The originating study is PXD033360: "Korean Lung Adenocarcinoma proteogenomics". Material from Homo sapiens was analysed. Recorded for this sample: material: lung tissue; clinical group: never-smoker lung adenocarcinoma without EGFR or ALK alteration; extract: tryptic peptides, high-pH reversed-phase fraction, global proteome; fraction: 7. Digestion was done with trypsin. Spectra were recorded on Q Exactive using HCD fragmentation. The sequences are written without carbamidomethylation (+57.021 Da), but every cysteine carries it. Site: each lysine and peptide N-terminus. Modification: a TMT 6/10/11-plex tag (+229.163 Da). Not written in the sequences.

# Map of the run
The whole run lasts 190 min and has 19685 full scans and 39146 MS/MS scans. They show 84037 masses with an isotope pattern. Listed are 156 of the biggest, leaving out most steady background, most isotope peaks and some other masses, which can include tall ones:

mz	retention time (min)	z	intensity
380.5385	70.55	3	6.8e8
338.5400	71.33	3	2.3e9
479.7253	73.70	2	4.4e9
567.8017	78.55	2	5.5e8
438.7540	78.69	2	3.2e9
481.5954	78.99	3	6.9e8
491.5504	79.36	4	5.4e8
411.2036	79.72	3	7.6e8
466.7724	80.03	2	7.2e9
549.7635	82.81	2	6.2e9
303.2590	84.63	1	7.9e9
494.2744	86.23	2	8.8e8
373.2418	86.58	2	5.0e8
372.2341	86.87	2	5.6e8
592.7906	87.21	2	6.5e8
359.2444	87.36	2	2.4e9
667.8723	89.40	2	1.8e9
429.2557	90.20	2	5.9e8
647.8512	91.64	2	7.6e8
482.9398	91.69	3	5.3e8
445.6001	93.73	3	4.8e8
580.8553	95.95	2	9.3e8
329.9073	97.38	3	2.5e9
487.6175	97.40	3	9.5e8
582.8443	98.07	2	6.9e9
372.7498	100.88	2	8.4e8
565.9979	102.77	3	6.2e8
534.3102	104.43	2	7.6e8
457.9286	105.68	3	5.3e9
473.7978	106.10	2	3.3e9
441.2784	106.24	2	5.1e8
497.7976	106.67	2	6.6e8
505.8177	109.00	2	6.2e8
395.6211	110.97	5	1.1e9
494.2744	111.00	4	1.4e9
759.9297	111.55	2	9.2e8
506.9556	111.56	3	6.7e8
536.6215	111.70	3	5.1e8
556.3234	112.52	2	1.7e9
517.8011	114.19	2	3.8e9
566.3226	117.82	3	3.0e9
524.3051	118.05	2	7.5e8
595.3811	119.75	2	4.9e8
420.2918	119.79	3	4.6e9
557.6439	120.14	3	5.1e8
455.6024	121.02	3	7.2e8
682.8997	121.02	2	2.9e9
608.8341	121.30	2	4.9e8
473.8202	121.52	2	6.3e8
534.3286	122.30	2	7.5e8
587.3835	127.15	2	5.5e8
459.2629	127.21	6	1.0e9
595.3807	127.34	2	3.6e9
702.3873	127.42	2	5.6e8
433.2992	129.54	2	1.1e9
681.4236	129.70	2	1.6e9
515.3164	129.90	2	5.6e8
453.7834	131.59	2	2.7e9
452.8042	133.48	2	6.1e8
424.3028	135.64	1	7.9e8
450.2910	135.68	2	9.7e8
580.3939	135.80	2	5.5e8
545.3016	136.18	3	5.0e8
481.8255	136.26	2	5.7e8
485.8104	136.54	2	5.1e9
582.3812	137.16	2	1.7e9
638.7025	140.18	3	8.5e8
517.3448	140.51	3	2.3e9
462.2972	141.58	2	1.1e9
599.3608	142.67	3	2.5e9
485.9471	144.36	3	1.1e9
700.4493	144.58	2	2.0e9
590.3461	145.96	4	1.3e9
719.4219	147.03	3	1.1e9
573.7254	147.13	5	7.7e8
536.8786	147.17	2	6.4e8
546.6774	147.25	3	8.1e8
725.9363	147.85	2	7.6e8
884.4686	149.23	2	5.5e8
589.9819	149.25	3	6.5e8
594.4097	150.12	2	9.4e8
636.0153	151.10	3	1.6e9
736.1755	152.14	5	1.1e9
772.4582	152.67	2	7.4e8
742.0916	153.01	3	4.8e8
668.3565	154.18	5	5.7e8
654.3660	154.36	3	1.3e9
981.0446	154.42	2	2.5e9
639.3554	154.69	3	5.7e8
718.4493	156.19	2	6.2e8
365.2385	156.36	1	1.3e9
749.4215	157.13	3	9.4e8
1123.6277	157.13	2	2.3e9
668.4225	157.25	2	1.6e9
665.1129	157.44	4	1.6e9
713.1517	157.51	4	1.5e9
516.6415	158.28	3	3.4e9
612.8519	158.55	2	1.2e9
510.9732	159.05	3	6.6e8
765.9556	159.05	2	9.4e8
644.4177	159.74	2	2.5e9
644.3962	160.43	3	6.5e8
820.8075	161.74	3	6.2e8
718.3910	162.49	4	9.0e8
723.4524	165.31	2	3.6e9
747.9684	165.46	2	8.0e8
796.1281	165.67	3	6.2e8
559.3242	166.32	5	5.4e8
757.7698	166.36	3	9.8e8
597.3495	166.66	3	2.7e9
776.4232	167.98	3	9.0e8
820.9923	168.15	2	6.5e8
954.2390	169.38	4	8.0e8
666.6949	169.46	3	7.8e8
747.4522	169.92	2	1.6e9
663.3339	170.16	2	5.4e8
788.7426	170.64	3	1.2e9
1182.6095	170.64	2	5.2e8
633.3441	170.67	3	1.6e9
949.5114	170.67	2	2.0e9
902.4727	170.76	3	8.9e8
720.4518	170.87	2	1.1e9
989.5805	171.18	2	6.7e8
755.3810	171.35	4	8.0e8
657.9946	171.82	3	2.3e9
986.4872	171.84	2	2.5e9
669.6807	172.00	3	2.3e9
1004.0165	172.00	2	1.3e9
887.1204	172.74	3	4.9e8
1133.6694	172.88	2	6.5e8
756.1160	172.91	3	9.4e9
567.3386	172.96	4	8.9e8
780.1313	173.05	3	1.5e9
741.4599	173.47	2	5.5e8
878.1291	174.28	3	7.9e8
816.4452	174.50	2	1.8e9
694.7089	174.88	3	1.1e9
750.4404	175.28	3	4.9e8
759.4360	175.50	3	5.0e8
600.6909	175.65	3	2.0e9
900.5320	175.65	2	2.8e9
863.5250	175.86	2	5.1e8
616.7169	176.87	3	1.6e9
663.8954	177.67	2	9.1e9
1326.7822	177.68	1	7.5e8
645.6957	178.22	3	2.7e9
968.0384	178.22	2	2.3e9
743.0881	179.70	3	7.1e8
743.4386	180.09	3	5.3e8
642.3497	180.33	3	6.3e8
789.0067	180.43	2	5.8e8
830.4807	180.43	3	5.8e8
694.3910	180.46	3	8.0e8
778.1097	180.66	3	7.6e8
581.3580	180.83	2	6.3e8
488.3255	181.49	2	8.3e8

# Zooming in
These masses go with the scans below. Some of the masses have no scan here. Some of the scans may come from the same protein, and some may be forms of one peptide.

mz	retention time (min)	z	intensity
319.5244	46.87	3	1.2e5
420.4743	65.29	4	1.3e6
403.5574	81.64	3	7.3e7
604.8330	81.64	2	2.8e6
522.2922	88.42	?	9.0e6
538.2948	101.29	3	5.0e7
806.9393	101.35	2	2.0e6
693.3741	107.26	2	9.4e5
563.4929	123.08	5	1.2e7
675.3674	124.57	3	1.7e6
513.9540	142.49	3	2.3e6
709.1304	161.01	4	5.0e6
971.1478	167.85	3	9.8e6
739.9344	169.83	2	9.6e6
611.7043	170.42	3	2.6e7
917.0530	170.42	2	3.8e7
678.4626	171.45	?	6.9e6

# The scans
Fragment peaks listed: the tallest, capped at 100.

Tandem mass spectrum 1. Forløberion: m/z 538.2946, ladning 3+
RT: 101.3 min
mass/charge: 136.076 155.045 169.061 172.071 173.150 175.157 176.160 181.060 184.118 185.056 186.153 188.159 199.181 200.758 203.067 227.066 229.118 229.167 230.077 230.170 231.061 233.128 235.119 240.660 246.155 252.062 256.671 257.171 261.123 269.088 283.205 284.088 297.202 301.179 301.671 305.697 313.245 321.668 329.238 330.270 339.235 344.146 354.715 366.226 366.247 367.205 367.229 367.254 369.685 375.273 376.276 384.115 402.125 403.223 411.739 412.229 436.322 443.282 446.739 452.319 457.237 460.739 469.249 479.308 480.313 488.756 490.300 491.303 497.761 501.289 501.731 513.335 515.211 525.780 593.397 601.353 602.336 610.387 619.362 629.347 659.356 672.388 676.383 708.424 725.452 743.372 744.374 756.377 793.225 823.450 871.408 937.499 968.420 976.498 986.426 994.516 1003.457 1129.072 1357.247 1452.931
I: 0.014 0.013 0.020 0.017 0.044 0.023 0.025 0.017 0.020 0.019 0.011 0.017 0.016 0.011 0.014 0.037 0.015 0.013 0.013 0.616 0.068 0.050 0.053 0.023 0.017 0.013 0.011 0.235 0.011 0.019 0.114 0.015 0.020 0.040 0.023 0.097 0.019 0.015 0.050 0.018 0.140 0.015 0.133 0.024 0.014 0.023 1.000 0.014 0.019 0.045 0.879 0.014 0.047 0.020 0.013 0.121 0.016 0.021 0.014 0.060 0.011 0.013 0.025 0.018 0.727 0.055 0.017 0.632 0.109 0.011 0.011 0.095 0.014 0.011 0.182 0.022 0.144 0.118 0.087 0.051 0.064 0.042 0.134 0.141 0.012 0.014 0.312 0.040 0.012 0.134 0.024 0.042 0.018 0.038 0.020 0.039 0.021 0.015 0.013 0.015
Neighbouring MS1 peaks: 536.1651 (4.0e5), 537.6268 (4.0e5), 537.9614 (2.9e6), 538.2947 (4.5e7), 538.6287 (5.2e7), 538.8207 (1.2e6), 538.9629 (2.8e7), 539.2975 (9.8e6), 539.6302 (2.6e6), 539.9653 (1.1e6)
Peptide: HLLDDNGQDK (confident, 99%)
Matched peaks:
- b1, 367.229
- y1, 376.276
- b2, 480.313
- y2, 491.303
- tag ion, 230.170
- b3, 593.397
- y3-17, 602.336
- b4, 708.424
- a1, 339.235
- y4, 676.383
- b5, 823.450
- b4^2+, 354.715
- b5^2+, 412.229
- b7^2+, 497.761
- y3, 619.362
- int(DD), 231.061
- y4-17, 659.356
- a2, 452.319
- b7-18^2+, 488.756
- int(DDNG), 402.125
- b6, 937.499
- y3-18^2+, 301.179
- b7, 994.516
- b7-18, 976.498
- b6^2+, 469.249
- y3-17^2+, 301.671
- b2^2+, 240.660
- y3-18, 601.353
- y7-17, 1003.457
- b3^2+, 297.202
- b1^2+, 184.118
- b5-18^2+, 403.223
- y2^2+, 246.155
- int(NG), 172.071
- int(LD), 229.118
- int(LDD), 344.146
- int(DD-28), 203.067
- int(DN), 230.077
- b6-17^2+, 460.739

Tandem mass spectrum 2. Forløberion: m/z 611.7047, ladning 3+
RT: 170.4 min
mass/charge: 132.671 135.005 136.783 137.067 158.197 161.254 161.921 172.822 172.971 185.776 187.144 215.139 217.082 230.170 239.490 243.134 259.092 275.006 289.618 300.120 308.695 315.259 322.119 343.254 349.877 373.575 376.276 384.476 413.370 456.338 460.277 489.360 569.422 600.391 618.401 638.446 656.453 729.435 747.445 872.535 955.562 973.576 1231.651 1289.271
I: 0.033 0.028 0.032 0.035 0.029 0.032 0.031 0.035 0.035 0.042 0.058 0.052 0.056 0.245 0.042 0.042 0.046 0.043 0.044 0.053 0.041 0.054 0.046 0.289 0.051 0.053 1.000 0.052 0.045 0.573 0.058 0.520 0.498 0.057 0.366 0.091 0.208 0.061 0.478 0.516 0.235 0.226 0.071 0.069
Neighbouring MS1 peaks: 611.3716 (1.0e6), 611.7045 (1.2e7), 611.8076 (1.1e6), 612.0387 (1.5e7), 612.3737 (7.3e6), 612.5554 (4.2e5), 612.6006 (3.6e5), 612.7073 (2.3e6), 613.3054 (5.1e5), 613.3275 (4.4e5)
Peptide: LILSTDTLEELK (confident, 99%)
Matched peaks:
- y1, 376.276
- b2, 456.338
- y2, 489.360
- b6, 872.535
- b3, 569.422
- y4, 747.445
- y3, 618.401
- b1, 343.254
- tag ion, 230.170
- b7-18, 955.562
- b7, 973.576
- b4, 656.453
- b4-18, 638.446
- y4-18, 729.435
- int(TL-28), 187.144
- y3-18, 600.391
- int(TD), 217.082
- a1, 315.259
- int(TL), 215.139
- int(EE), 259.092
- int(LE), 243.134

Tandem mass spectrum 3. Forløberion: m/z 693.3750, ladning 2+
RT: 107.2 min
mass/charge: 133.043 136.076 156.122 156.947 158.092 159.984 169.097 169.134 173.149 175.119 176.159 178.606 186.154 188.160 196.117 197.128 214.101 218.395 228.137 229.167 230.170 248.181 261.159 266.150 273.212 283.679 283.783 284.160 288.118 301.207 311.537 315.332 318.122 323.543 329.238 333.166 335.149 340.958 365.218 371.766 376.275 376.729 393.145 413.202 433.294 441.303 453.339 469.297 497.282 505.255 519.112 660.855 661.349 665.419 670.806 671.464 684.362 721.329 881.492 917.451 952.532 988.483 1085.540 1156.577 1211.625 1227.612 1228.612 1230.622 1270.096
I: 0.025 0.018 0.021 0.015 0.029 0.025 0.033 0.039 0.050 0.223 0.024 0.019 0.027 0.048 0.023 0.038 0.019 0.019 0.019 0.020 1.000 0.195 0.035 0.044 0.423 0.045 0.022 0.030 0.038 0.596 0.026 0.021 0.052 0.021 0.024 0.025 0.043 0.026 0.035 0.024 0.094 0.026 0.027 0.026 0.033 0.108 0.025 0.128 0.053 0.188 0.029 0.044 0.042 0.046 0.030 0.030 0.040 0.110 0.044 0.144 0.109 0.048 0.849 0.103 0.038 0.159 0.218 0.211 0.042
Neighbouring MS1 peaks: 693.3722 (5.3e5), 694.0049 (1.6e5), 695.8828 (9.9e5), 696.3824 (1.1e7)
Peptide: APAPVSEAVCR (confident, 99%)
Matched peaks:
- tag ion, 230.170
- y10, 1085.540
- b1, 301.207
- a1, 273.212
- y1, 175.119
- y4, 505.255
- y8, 917.451
- b3, 469.297
- y6, 721.329
- b8, 952.532
- a3, 441.303
- y2-17, 318.122
- y9, 988.483
- b5, 665.419
- int(PAP), 266.150
- b7, 881.492
- y2, 335.149
- prec-18^2+, 684.362
- int(PV-28), 169.134
- int(PV), 197.128
- int(SEA), 288.118
- b10, 1211.625
- int(PAPV), 365.218
- int(PA), 169.097
- int(PVS), 284.160
- y1-17, 158.092
- int(PVSE), 413.202
- C(cam) immonium, 133.043

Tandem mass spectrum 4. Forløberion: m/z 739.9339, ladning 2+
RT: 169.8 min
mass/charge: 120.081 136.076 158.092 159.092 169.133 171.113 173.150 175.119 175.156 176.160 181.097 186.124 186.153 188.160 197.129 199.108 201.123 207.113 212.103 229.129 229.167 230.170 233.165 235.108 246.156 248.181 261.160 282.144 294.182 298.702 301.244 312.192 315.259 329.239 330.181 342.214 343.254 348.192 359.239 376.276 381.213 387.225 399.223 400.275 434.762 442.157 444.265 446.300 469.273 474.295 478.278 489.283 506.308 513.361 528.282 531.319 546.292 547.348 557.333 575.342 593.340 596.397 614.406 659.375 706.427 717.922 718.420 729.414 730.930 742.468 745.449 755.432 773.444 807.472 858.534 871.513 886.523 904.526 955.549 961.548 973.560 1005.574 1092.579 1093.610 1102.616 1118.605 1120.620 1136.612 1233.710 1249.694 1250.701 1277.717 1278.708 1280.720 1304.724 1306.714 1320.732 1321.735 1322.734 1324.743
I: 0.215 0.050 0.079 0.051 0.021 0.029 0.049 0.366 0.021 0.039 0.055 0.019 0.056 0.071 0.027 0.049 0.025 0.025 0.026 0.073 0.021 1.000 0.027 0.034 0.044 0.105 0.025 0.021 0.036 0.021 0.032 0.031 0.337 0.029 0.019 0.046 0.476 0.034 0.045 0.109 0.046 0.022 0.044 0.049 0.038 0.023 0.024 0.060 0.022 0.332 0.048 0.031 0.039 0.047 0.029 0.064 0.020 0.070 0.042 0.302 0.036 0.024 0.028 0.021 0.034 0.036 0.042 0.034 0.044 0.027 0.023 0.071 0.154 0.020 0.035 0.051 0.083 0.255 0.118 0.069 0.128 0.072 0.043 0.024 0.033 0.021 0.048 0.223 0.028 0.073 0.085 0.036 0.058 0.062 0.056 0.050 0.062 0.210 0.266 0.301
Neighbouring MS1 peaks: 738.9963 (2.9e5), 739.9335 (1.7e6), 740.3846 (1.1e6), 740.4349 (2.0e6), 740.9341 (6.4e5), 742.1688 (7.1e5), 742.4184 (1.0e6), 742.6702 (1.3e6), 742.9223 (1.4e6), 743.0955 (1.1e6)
Peptide: LMTPTLSFLAR (confident, 99%)
Matched peaks:
- tag ion, 230.170
- b1, 343.254
- y1, 175.119
- a1, 315.259
- b2, 474.295
- b3, 575.342
- y8, 904.526
- y10, 1136.612
- F immonium, 120.081
- b5, 773.444
- b7, 973.560
- b7-18, 955.549
- b6, 886.523
- y1-17, 158.092
- y2-17, 229.129
- y9, 1005.574
- b5-18, 755.432
- a3, 547.348
- a2, 446.300
- int(TP-18), 181.097
- int(TP), 199.108
- b8, 1120.620
- y3-17, 342.214
- y3, 359.239
- y2, 246.156
- prec-18^2+, 730.930
- int(PTLS), 399.223
- b3-18, 557.333
- y4, 506.308
- y5, 593.340
- int(PTL-18), 294.182
- a6, 858.534
- y6, 706.427
- int(SF), 235.108
- int(LSF), 348.192
- b8-18, 1102.616
- int(PTL), 312.192
- y4-17, 489.283
- int(TP-28), 171.113
- b9, 1233.710
- int(FL-28), 233.165
- int(FL), 261.160
- int(SF-28), 207.113
- int(LS), 201.123
- a5, 745.449
- y10-18, 1118.605
- int(PTLSFL), 659.375
- int(PTLSF), 546.292
- y7, 807.472
- int(LSF-18), 330.181

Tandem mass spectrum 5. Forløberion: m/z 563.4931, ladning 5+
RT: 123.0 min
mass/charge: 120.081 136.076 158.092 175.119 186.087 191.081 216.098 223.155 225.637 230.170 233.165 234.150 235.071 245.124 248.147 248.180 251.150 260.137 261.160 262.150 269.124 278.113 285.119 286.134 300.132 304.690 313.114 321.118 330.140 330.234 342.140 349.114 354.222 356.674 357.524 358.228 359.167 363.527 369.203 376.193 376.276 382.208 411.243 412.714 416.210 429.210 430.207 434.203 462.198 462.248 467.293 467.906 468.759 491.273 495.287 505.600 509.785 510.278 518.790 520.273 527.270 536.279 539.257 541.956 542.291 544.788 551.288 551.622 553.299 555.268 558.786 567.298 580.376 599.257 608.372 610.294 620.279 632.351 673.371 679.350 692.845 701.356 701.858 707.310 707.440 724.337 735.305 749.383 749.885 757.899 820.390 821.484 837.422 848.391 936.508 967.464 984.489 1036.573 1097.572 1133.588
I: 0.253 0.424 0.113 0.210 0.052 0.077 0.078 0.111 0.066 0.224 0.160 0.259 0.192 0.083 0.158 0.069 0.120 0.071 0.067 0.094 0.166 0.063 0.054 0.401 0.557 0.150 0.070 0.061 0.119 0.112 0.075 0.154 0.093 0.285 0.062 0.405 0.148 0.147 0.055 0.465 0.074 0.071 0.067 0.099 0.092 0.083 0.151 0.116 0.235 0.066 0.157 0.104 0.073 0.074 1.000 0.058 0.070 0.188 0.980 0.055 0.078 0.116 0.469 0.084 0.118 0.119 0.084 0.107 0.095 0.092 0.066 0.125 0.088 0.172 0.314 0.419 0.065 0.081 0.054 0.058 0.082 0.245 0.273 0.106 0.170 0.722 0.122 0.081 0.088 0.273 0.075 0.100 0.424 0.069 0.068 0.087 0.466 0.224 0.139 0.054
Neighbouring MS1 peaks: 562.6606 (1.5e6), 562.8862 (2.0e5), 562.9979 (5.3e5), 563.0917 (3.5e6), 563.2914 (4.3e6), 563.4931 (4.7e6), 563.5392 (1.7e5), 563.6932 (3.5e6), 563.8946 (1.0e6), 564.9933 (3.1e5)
Peptide: QHIVNDMNP[Oxidation]GNLHLFINAYNSR as its M+1 isotope (possible, 50%); or QHIVNDM[Oxidation]NPGNLHLFINAYNSR as its M+1 isotope (unlikely, 35%); or something else (unlikely, 15%)
Matched peaks (top candidate):
- b2, 495.287
- y6, 724.337
- y4, 539.257
- y8, 984.489
- y3, 376.193
- y7, 837.422
- Y immonium, 136.076
- y5, 610.294
- b1, 358.228
- b3, 608.372
- F immonium, 120.081
- tag ion, 230.170
- y1, 175.119
- b4, 707.440
- int(LF-28), 233.165
- b2^2+, 248.147
- a2, 467.293
- b3^2+, 304.690
- y3-17, 359.167
- y9, 1097.572
- int(HI), 251.150
- y1-17, 158.092
- a1, 330.234
- int(HI-28), 223.155
- y6-17, 707.310
- b5, 821.484
- y2, 262.150
- b4^2+, 354.222
- a3, 580.376
- y8-17, 967.464
- y2-17, 245.124
- y7-17, 820.390
- b6^2+, 468.759
- b6, 936.508
- b5^2+, 411.243
- int(LF), 261.160
- int(YN), 278.113
- int(NP[Oxidation]G), 285.119
- int(NA), 186.087

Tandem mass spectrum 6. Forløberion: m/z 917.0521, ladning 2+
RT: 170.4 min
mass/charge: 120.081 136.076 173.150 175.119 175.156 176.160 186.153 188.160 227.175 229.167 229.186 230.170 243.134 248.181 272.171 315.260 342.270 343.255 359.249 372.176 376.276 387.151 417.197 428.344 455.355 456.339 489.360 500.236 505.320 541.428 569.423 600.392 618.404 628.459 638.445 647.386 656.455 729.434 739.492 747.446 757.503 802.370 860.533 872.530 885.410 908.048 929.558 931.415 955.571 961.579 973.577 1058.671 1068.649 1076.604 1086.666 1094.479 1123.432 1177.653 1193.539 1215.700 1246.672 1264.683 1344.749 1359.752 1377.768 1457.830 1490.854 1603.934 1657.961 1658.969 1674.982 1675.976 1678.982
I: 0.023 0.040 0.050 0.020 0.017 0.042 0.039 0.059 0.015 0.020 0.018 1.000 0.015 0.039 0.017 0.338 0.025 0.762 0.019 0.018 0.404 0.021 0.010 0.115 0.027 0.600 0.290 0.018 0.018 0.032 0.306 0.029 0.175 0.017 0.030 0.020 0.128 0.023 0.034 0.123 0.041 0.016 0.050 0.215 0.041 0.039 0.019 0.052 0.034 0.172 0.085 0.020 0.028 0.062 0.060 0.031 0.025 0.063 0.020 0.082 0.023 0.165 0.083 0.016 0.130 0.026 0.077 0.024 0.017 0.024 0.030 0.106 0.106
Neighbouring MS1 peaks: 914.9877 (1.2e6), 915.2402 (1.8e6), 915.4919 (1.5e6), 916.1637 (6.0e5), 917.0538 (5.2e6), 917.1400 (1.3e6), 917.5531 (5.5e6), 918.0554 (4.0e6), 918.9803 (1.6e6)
Same neutral mass as scan 2, in a different charge state and at about the same time. Recurring here: scan 2's b3, b4, b6, b7, y1, y2, y3 and y4.
Peptide: LILSTDTLEELK (confident, 99%)
Matched peaks:
- tag ion, 230.170
- b1, 343.255
- b2, 456.339
- y1, 376.276
- a1, 315.260
- b3, 569.423
- y2, 489.360
- b6, 872.530
- y3, 618.404
- y6, 961.579
- y9, 1264.683
- y10, 1377.768
- b4, 656.455
- y4, 747.446
- a2, 428.344
- b7, 973.577
- b10, 1344.749
- b9, 1215.700
- y11, 1490.854
- y8, 1177.653
- y7, 1076.604
- b8, 1086.666
- y5, 860.533
- b5, 757.503
- prec-18^2+, 908.048
- b5-18, 739.492
- b7-18, 955.571
- a3, 541.428
- b4-18, 638.445
- y3-18, 600.392
- b8-18, 1068.649
- b11, 1457.830
- y4-18, 729.434
- y9-18, 1246.672
- a8, 1058.671
- y1-17, 359.249
- int(LEE), 372.176
- a4, 628.459
- y10-18, 1359.752
- int(IL), 227.175
- int(LE), 243.134
- int(LSTD), 417.197

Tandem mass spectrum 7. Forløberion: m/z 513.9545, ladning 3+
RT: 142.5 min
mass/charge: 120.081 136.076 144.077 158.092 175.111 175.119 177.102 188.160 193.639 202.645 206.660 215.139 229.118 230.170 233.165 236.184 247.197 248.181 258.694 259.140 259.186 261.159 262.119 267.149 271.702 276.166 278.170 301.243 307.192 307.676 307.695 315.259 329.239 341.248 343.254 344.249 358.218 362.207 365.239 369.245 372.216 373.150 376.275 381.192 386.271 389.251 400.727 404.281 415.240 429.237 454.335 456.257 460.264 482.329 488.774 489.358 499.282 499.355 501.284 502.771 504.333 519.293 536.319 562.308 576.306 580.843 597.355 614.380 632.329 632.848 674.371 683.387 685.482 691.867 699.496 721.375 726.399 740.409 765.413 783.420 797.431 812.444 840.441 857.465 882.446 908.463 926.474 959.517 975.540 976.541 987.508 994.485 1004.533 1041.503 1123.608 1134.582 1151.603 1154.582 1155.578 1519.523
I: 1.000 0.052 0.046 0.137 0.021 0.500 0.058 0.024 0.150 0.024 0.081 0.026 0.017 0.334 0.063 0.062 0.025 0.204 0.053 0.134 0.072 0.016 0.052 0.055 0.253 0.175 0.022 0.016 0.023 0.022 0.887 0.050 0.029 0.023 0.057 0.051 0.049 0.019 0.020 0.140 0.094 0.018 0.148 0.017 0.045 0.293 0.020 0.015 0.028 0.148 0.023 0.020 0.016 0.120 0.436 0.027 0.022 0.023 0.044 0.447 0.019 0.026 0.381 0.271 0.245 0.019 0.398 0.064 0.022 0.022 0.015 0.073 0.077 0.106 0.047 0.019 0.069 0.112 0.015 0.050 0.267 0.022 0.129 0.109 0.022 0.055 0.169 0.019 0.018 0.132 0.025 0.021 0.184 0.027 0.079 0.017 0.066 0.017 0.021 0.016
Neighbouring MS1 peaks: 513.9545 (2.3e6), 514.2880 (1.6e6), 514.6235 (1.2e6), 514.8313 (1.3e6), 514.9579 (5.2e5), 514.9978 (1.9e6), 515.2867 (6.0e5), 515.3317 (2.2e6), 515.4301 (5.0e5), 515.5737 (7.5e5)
Peptide: RLDEGGFFLTR (confident, 99%)
Matched peaks:
- F immonium, 120.081
- b3^2+, 307.695
- y1, 175.119
- b7^2+, 502.771
- b3-17, 597.355
- y4, 536.319
- tag ion, 230.170
- y3, 389.251
- y7, 797.431
- b8^2+, 576.306
- b7, 1004.533
- y2, 276.166
- y8, 926.474
- b1^2+, 193.639
- b6^2+, 429.237
- y1-17, 158.092
- y2-17, 259.140
- a7, 976.541
- b6-17, 840.441
- b2-17, 482.329
- y6, 740.409
- b6, 857.465
- b4^2+, 372.216
- a8, 1123.608
- y5, 683.387
- b4-17, 726.399
- b8, 1151.603
- b3, 614.380
- int(FL-28), 233.165
- y8-18, 908.463
- int(GGF), 262.119
- b5-17, 783.420
- b1, 386.271
- y9, 1041.503
- int(LT), 215.139
- y4-17, 519.293
- b7-17, 987.508
- b2, 499.355
- b9^2+, 632.848
- y10 13C, 1155.578
- b5^2+, 400.727
- int(FLT), 362.207
- y10, 1154.582
- b8-17, 1134.582
- int(LD), 229.118
- int(FL), 261.159
- b10-18^2+, 674.371

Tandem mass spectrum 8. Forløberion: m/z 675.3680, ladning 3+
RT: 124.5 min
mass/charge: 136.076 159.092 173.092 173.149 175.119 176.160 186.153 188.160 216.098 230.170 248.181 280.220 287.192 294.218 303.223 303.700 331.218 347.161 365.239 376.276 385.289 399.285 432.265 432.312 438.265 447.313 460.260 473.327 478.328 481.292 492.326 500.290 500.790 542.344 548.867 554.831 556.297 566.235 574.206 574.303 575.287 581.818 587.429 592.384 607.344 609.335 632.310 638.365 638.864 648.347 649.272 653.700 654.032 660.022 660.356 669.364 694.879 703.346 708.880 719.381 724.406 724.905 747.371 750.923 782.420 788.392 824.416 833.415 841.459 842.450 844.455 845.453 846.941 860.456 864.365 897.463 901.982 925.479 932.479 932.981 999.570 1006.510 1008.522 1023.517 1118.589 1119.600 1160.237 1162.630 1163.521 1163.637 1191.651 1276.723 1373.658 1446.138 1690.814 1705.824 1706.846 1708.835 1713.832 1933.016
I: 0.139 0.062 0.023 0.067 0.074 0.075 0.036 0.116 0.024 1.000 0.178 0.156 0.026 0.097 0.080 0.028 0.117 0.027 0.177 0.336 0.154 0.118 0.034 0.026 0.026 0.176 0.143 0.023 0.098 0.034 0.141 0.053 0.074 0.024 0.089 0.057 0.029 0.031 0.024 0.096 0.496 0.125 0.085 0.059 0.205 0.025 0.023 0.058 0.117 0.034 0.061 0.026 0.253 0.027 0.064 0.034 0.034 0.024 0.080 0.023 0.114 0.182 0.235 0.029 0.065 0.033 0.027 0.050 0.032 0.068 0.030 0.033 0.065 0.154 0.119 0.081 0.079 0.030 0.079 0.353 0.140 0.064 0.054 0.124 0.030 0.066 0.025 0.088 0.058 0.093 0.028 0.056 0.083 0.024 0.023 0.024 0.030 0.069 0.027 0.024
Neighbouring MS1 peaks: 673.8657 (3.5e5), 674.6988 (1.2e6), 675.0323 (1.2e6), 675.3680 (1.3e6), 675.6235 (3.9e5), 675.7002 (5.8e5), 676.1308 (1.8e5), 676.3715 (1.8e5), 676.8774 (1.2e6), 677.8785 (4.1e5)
Peptide: KPIWLSQM[Oxidation]SCSGR (probable, 90%)
Matched peaks:
- tag ion, 230.170
- prec-64^3+, 654.032
- b4^2+, 492.326
- y8-64, 864.365
- b3^2+, 399.285
- b1^2+, 294.218
- b5^2+, 548.867
- b1, 587.429
- y12-64, 1373.658
- y1, 175.119
- W immonium, 159.092
- y6-64, 649.272
- b6^2+, 592.384
- y10-64, 1163.521
- prec-18^3+, 669.364
- y5, 566.235
- b10-18^2+, 844.455

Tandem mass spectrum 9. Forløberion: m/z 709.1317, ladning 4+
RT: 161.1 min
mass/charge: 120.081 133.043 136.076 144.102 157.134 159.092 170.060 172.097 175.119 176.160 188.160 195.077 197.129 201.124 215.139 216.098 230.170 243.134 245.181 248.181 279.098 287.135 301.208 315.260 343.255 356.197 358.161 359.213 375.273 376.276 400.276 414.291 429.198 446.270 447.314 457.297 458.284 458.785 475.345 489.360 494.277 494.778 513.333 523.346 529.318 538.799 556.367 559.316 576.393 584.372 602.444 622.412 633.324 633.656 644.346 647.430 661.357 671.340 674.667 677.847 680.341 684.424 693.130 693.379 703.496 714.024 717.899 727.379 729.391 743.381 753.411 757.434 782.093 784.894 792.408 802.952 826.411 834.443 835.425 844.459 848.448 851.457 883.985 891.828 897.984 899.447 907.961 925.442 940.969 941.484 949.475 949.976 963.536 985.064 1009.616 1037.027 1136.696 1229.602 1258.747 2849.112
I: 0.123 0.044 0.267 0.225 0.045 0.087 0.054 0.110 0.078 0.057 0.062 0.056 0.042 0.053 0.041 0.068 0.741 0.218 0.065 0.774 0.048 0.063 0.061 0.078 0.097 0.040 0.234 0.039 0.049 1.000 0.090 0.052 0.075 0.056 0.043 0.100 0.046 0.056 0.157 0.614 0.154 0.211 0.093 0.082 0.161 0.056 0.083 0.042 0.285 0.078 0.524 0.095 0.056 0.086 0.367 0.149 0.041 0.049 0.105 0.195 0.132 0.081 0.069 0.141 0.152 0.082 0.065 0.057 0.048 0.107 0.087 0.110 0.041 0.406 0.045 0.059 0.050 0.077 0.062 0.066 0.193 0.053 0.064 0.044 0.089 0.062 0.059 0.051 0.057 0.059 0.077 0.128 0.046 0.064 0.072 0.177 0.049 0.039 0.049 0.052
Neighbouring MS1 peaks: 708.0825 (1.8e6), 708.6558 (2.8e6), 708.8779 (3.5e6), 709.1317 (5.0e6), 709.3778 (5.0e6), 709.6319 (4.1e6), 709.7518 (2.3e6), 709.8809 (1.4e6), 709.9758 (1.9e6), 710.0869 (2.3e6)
Peptide: LADDLYRYDVDTQM[Oxidation]WTILK (probable, 90%)
Matched peaks:
- y1, 376.276
- tag ion, 230.170
- y2, 489.360
- y3, 602.444
- b11^2+, 784.894
- b4, 644.346
- Y immonium, 136.076
- b9^2+, 677.847
- b3, 529.318
- y4, 703.496
- prec-64^4+ 13C, 693.379
- b5, 757.434
- b1, 343.255
- W immonium, 159.092
- a1, 315.260
- prec-64^4+, 693.130
- y2^2+, 245.181
- b12^2+, 835.425
- b13^2+, 899.447
- b10^2+, 727.379
- b7^2+, 538.799
- b2, 414.291
- b12-18^2+, 826.411
- b18^2+, 1229.602

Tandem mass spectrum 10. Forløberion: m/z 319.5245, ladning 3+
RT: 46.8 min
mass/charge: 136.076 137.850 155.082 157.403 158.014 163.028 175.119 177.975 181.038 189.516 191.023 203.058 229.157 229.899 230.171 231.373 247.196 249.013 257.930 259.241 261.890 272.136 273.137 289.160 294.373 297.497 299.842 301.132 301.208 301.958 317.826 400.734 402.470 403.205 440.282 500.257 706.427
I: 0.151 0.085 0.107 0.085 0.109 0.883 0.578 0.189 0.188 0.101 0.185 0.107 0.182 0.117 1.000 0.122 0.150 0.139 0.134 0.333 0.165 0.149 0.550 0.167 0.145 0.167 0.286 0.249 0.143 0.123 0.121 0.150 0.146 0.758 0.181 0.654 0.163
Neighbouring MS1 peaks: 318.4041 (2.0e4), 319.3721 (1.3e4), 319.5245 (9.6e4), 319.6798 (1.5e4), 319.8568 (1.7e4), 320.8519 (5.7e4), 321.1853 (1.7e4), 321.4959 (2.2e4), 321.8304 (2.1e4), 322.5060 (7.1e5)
Peptide: ARPGGNR (probable, 95%)
Matched peaks:
- tag ion, 230.171
- y4, 403.205
- y5, 500.257
- y1, 175.119
- b2^2+, 229.157
- b2-17, 440.282
- y2, 289.160
- y2-17, 272.136
- b1, 301.208

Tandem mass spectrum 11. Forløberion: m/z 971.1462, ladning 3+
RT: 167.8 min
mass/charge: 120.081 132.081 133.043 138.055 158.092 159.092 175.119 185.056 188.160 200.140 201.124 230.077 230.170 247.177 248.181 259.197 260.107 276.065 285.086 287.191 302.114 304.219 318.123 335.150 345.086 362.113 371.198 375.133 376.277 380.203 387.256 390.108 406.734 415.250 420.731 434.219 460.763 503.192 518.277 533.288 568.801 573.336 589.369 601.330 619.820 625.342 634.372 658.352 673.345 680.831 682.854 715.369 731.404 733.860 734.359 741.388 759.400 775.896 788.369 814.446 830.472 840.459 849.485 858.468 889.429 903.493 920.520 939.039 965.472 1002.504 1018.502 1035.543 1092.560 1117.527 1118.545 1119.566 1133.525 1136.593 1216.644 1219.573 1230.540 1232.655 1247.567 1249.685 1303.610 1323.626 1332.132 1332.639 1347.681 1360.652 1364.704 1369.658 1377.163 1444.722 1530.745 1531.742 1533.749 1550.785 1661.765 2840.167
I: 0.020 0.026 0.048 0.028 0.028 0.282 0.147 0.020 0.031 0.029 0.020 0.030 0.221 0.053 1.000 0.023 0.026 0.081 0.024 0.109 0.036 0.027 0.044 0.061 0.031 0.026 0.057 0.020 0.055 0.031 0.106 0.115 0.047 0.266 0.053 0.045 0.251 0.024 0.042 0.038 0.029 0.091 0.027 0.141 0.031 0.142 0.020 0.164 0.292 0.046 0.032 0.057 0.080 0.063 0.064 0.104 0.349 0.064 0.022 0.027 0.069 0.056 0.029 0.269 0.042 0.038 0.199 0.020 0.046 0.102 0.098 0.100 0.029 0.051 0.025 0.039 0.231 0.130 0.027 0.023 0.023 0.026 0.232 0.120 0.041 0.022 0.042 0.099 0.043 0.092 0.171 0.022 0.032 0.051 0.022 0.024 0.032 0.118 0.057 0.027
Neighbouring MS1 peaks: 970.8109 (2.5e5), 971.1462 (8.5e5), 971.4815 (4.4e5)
Peptide: GQWGTVCDDGWDIKDVAVLCR as its M+3 isotope (probable, 90%)
Matched peaks:
- b5, 759.400
- W immonium, 159.092
- b6, 858.468
- b2, 415.250
- b8, 1133.525
- tag ion, 230.170
- b4, 658.352
- y1, 175.119
- b3, 601.330
- b1, 287.191
- a2, 387.256
- b5-18, 741.388
- b7, 1018.502
- a3, 573.336
- a5, 731.404
- a6, 830.472
- y2, 335.150
- b6-18, 840.459
- C(cam) immonium, 133.043
- y2-17, 318.123
- y1-17, 158.092
- a1, 259.197
- b9-18, 1230.540
- int(VCD), 375.133

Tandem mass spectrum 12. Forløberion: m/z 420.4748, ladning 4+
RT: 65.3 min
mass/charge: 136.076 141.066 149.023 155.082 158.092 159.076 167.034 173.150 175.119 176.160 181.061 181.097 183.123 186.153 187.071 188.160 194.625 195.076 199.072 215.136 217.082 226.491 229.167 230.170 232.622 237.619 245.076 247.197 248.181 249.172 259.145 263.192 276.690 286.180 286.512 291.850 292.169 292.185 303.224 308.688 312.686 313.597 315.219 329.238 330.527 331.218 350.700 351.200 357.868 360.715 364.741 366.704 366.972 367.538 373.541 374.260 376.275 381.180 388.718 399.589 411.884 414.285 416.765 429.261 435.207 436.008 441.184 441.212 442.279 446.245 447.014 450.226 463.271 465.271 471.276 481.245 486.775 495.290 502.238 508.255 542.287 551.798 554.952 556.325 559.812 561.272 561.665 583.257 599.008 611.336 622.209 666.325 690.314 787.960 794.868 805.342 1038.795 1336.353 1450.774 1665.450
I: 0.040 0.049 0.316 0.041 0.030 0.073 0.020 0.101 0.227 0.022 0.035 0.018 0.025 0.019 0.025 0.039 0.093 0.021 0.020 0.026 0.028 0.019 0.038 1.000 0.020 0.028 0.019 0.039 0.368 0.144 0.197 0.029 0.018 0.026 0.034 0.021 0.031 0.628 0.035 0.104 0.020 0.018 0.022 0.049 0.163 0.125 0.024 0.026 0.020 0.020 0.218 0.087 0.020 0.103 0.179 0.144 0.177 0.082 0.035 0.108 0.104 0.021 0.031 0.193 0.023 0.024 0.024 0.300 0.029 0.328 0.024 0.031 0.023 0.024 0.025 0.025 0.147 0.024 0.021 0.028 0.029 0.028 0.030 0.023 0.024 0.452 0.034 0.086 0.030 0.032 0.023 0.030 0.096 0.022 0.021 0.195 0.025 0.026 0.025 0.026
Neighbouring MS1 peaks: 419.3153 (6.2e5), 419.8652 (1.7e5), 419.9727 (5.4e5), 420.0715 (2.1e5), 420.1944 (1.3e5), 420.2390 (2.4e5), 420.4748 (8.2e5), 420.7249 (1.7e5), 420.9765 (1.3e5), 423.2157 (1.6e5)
Peptide: TDDEDEGRRK (confident, 98%)
Matched peaks:
- tag ion, 230.170
- y5^3+, 292.185
- b3, 561.272
- b2, 446.245
- y4-17^2+, 364.741
- b5, 805.342
- y5-17^2+, 429.261
- y7^3+, 373.541
- y1, 376.275
- y6^3+, 330.527
- y6-17^2+, 486.775
- y4^3+, 249.172
- b1, 331.218
- y8^3+, 411.884
- b4, 690.314
- a1, 303.224
- y9^3+, 450.226
- y9-17^2+, 666.325
- y6^2+, 495.290
- y7^2+, 559.812
- b9^3+, 435.207

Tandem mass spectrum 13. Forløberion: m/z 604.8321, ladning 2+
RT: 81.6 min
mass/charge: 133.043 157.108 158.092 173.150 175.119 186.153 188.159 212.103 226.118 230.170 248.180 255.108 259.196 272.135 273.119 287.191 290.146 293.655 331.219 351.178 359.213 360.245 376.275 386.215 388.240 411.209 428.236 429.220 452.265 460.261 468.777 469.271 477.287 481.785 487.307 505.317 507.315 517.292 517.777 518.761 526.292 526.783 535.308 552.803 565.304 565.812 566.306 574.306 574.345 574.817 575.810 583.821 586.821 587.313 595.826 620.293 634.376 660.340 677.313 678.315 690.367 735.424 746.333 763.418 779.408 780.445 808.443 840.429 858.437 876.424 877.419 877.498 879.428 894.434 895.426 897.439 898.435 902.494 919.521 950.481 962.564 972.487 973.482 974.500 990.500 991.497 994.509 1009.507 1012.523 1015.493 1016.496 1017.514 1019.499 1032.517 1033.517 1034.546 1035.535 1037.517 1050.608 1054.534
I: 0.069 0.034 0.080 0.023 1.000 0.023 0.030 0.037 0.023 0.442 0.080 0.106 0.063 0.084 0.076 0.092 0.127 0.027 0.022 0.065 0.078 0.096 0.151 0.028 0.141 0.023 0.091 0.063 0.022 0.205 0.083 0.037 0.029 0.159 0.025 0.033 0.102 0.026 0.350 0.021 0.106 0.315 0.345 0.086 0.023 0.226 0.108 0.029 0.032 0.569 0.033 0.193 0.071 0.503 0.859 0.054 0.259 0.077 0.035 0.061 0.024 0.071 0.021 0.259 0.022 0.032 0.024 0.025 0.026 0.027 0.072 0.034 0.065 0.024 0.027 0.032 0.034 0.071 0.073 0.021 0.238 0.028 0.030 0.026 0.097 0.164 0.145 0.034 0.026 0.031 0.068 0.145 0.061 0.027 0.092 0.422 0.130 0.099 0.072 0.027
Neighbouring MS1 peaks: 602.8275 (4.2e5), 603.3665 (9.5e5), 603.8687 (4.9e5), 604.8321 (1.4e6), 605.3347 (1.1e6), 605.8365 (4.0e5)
Peptide: GTFVERDR (confident, 98%)
Matched peaks:
- y1, 175.119
- prec-18^2+, 595.826
- tag ion, 230.170
- b7, 1034.546
- b7^2+, 517.777
- b3, 535.308
- b5, 763.418
- b4, 634.376
- b6^2+, 460.261
- b7-17, 1017.514
- b2, 388.240
- y2, 290.146
- a3, 507.315
- a2, 360.245
- b1, 287.191
- y3-18, 428.236
- y2-18, 272.135
- y1-17, 158.092
- y2-17, 273.119
- b6, 919.521
- b6-17, 902.494
- a5, 735.424
- y3-17, 429.220
- a1, 259.196
- y1-18, 157.108
- b3-18, 517.292

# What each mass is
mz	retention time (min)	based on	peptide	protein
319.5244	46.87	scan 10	ARPGGNR	ADSS2
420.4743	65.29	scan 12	TDDEDEGRRK	FARP1
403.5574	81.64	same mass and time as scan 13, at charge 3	GTFVERDR	SNRPA
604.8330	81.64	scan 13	GTFVERDR	SNRPA
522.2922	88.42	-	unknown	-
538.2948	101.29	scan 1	HLLDDNGQDK	CAST
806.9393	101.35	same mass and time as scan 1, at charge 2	HLLDDNGQDK	CAST
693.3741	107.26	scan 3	APAPVSEAVCR	CAST
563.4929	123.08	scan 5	QHIVNDMNP[Oxidation]GNLHLFINAYNSR as its M+1 isotope (site uncertain)	NDRG1
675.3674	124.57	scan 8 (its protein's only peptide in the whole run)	KPIWLSQM[Oxidation]SCSGR	CD5L (rests on one peptide)
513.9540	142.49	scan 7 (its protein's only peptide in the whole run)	RLDEGGFFLTR	FRK (rests on one peptide)
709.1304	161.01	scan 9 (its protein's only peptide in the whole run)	LADDLYRYDVDTQM[Oxidation]WTILK	ATRN (rests on one peptide)
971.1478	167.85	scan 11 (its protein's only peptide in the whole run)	GQWGTVCDDGWDIKDVAVLCR as its M+3 isotope	CD5L (rests on one peptide)
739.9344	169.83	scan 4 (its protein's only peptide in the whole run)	LMTPTLSFLAR	MAP7D1 (rests on one peptide)
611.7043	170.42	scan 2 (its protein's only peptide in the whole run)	LILSTDTLEELK	UQCC2 (rests on one peptide)
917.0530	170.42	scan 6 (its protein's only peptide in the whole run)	LILSTDTLEELK	UQCC2 (rests on one peptide)
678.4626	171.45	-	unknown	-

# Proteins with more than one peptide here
- Scans 1 and 3: 2 peptides of Calpastatin (CAST, P20810). These scans cover residues 399-409 and 620-629 of its 708 residues.
- Scans 8 and 11: 2 peptides of CD5 antigen-like (CD5L, O43866). These scans cover residues 43-63 and 199-211 of its 347 residues.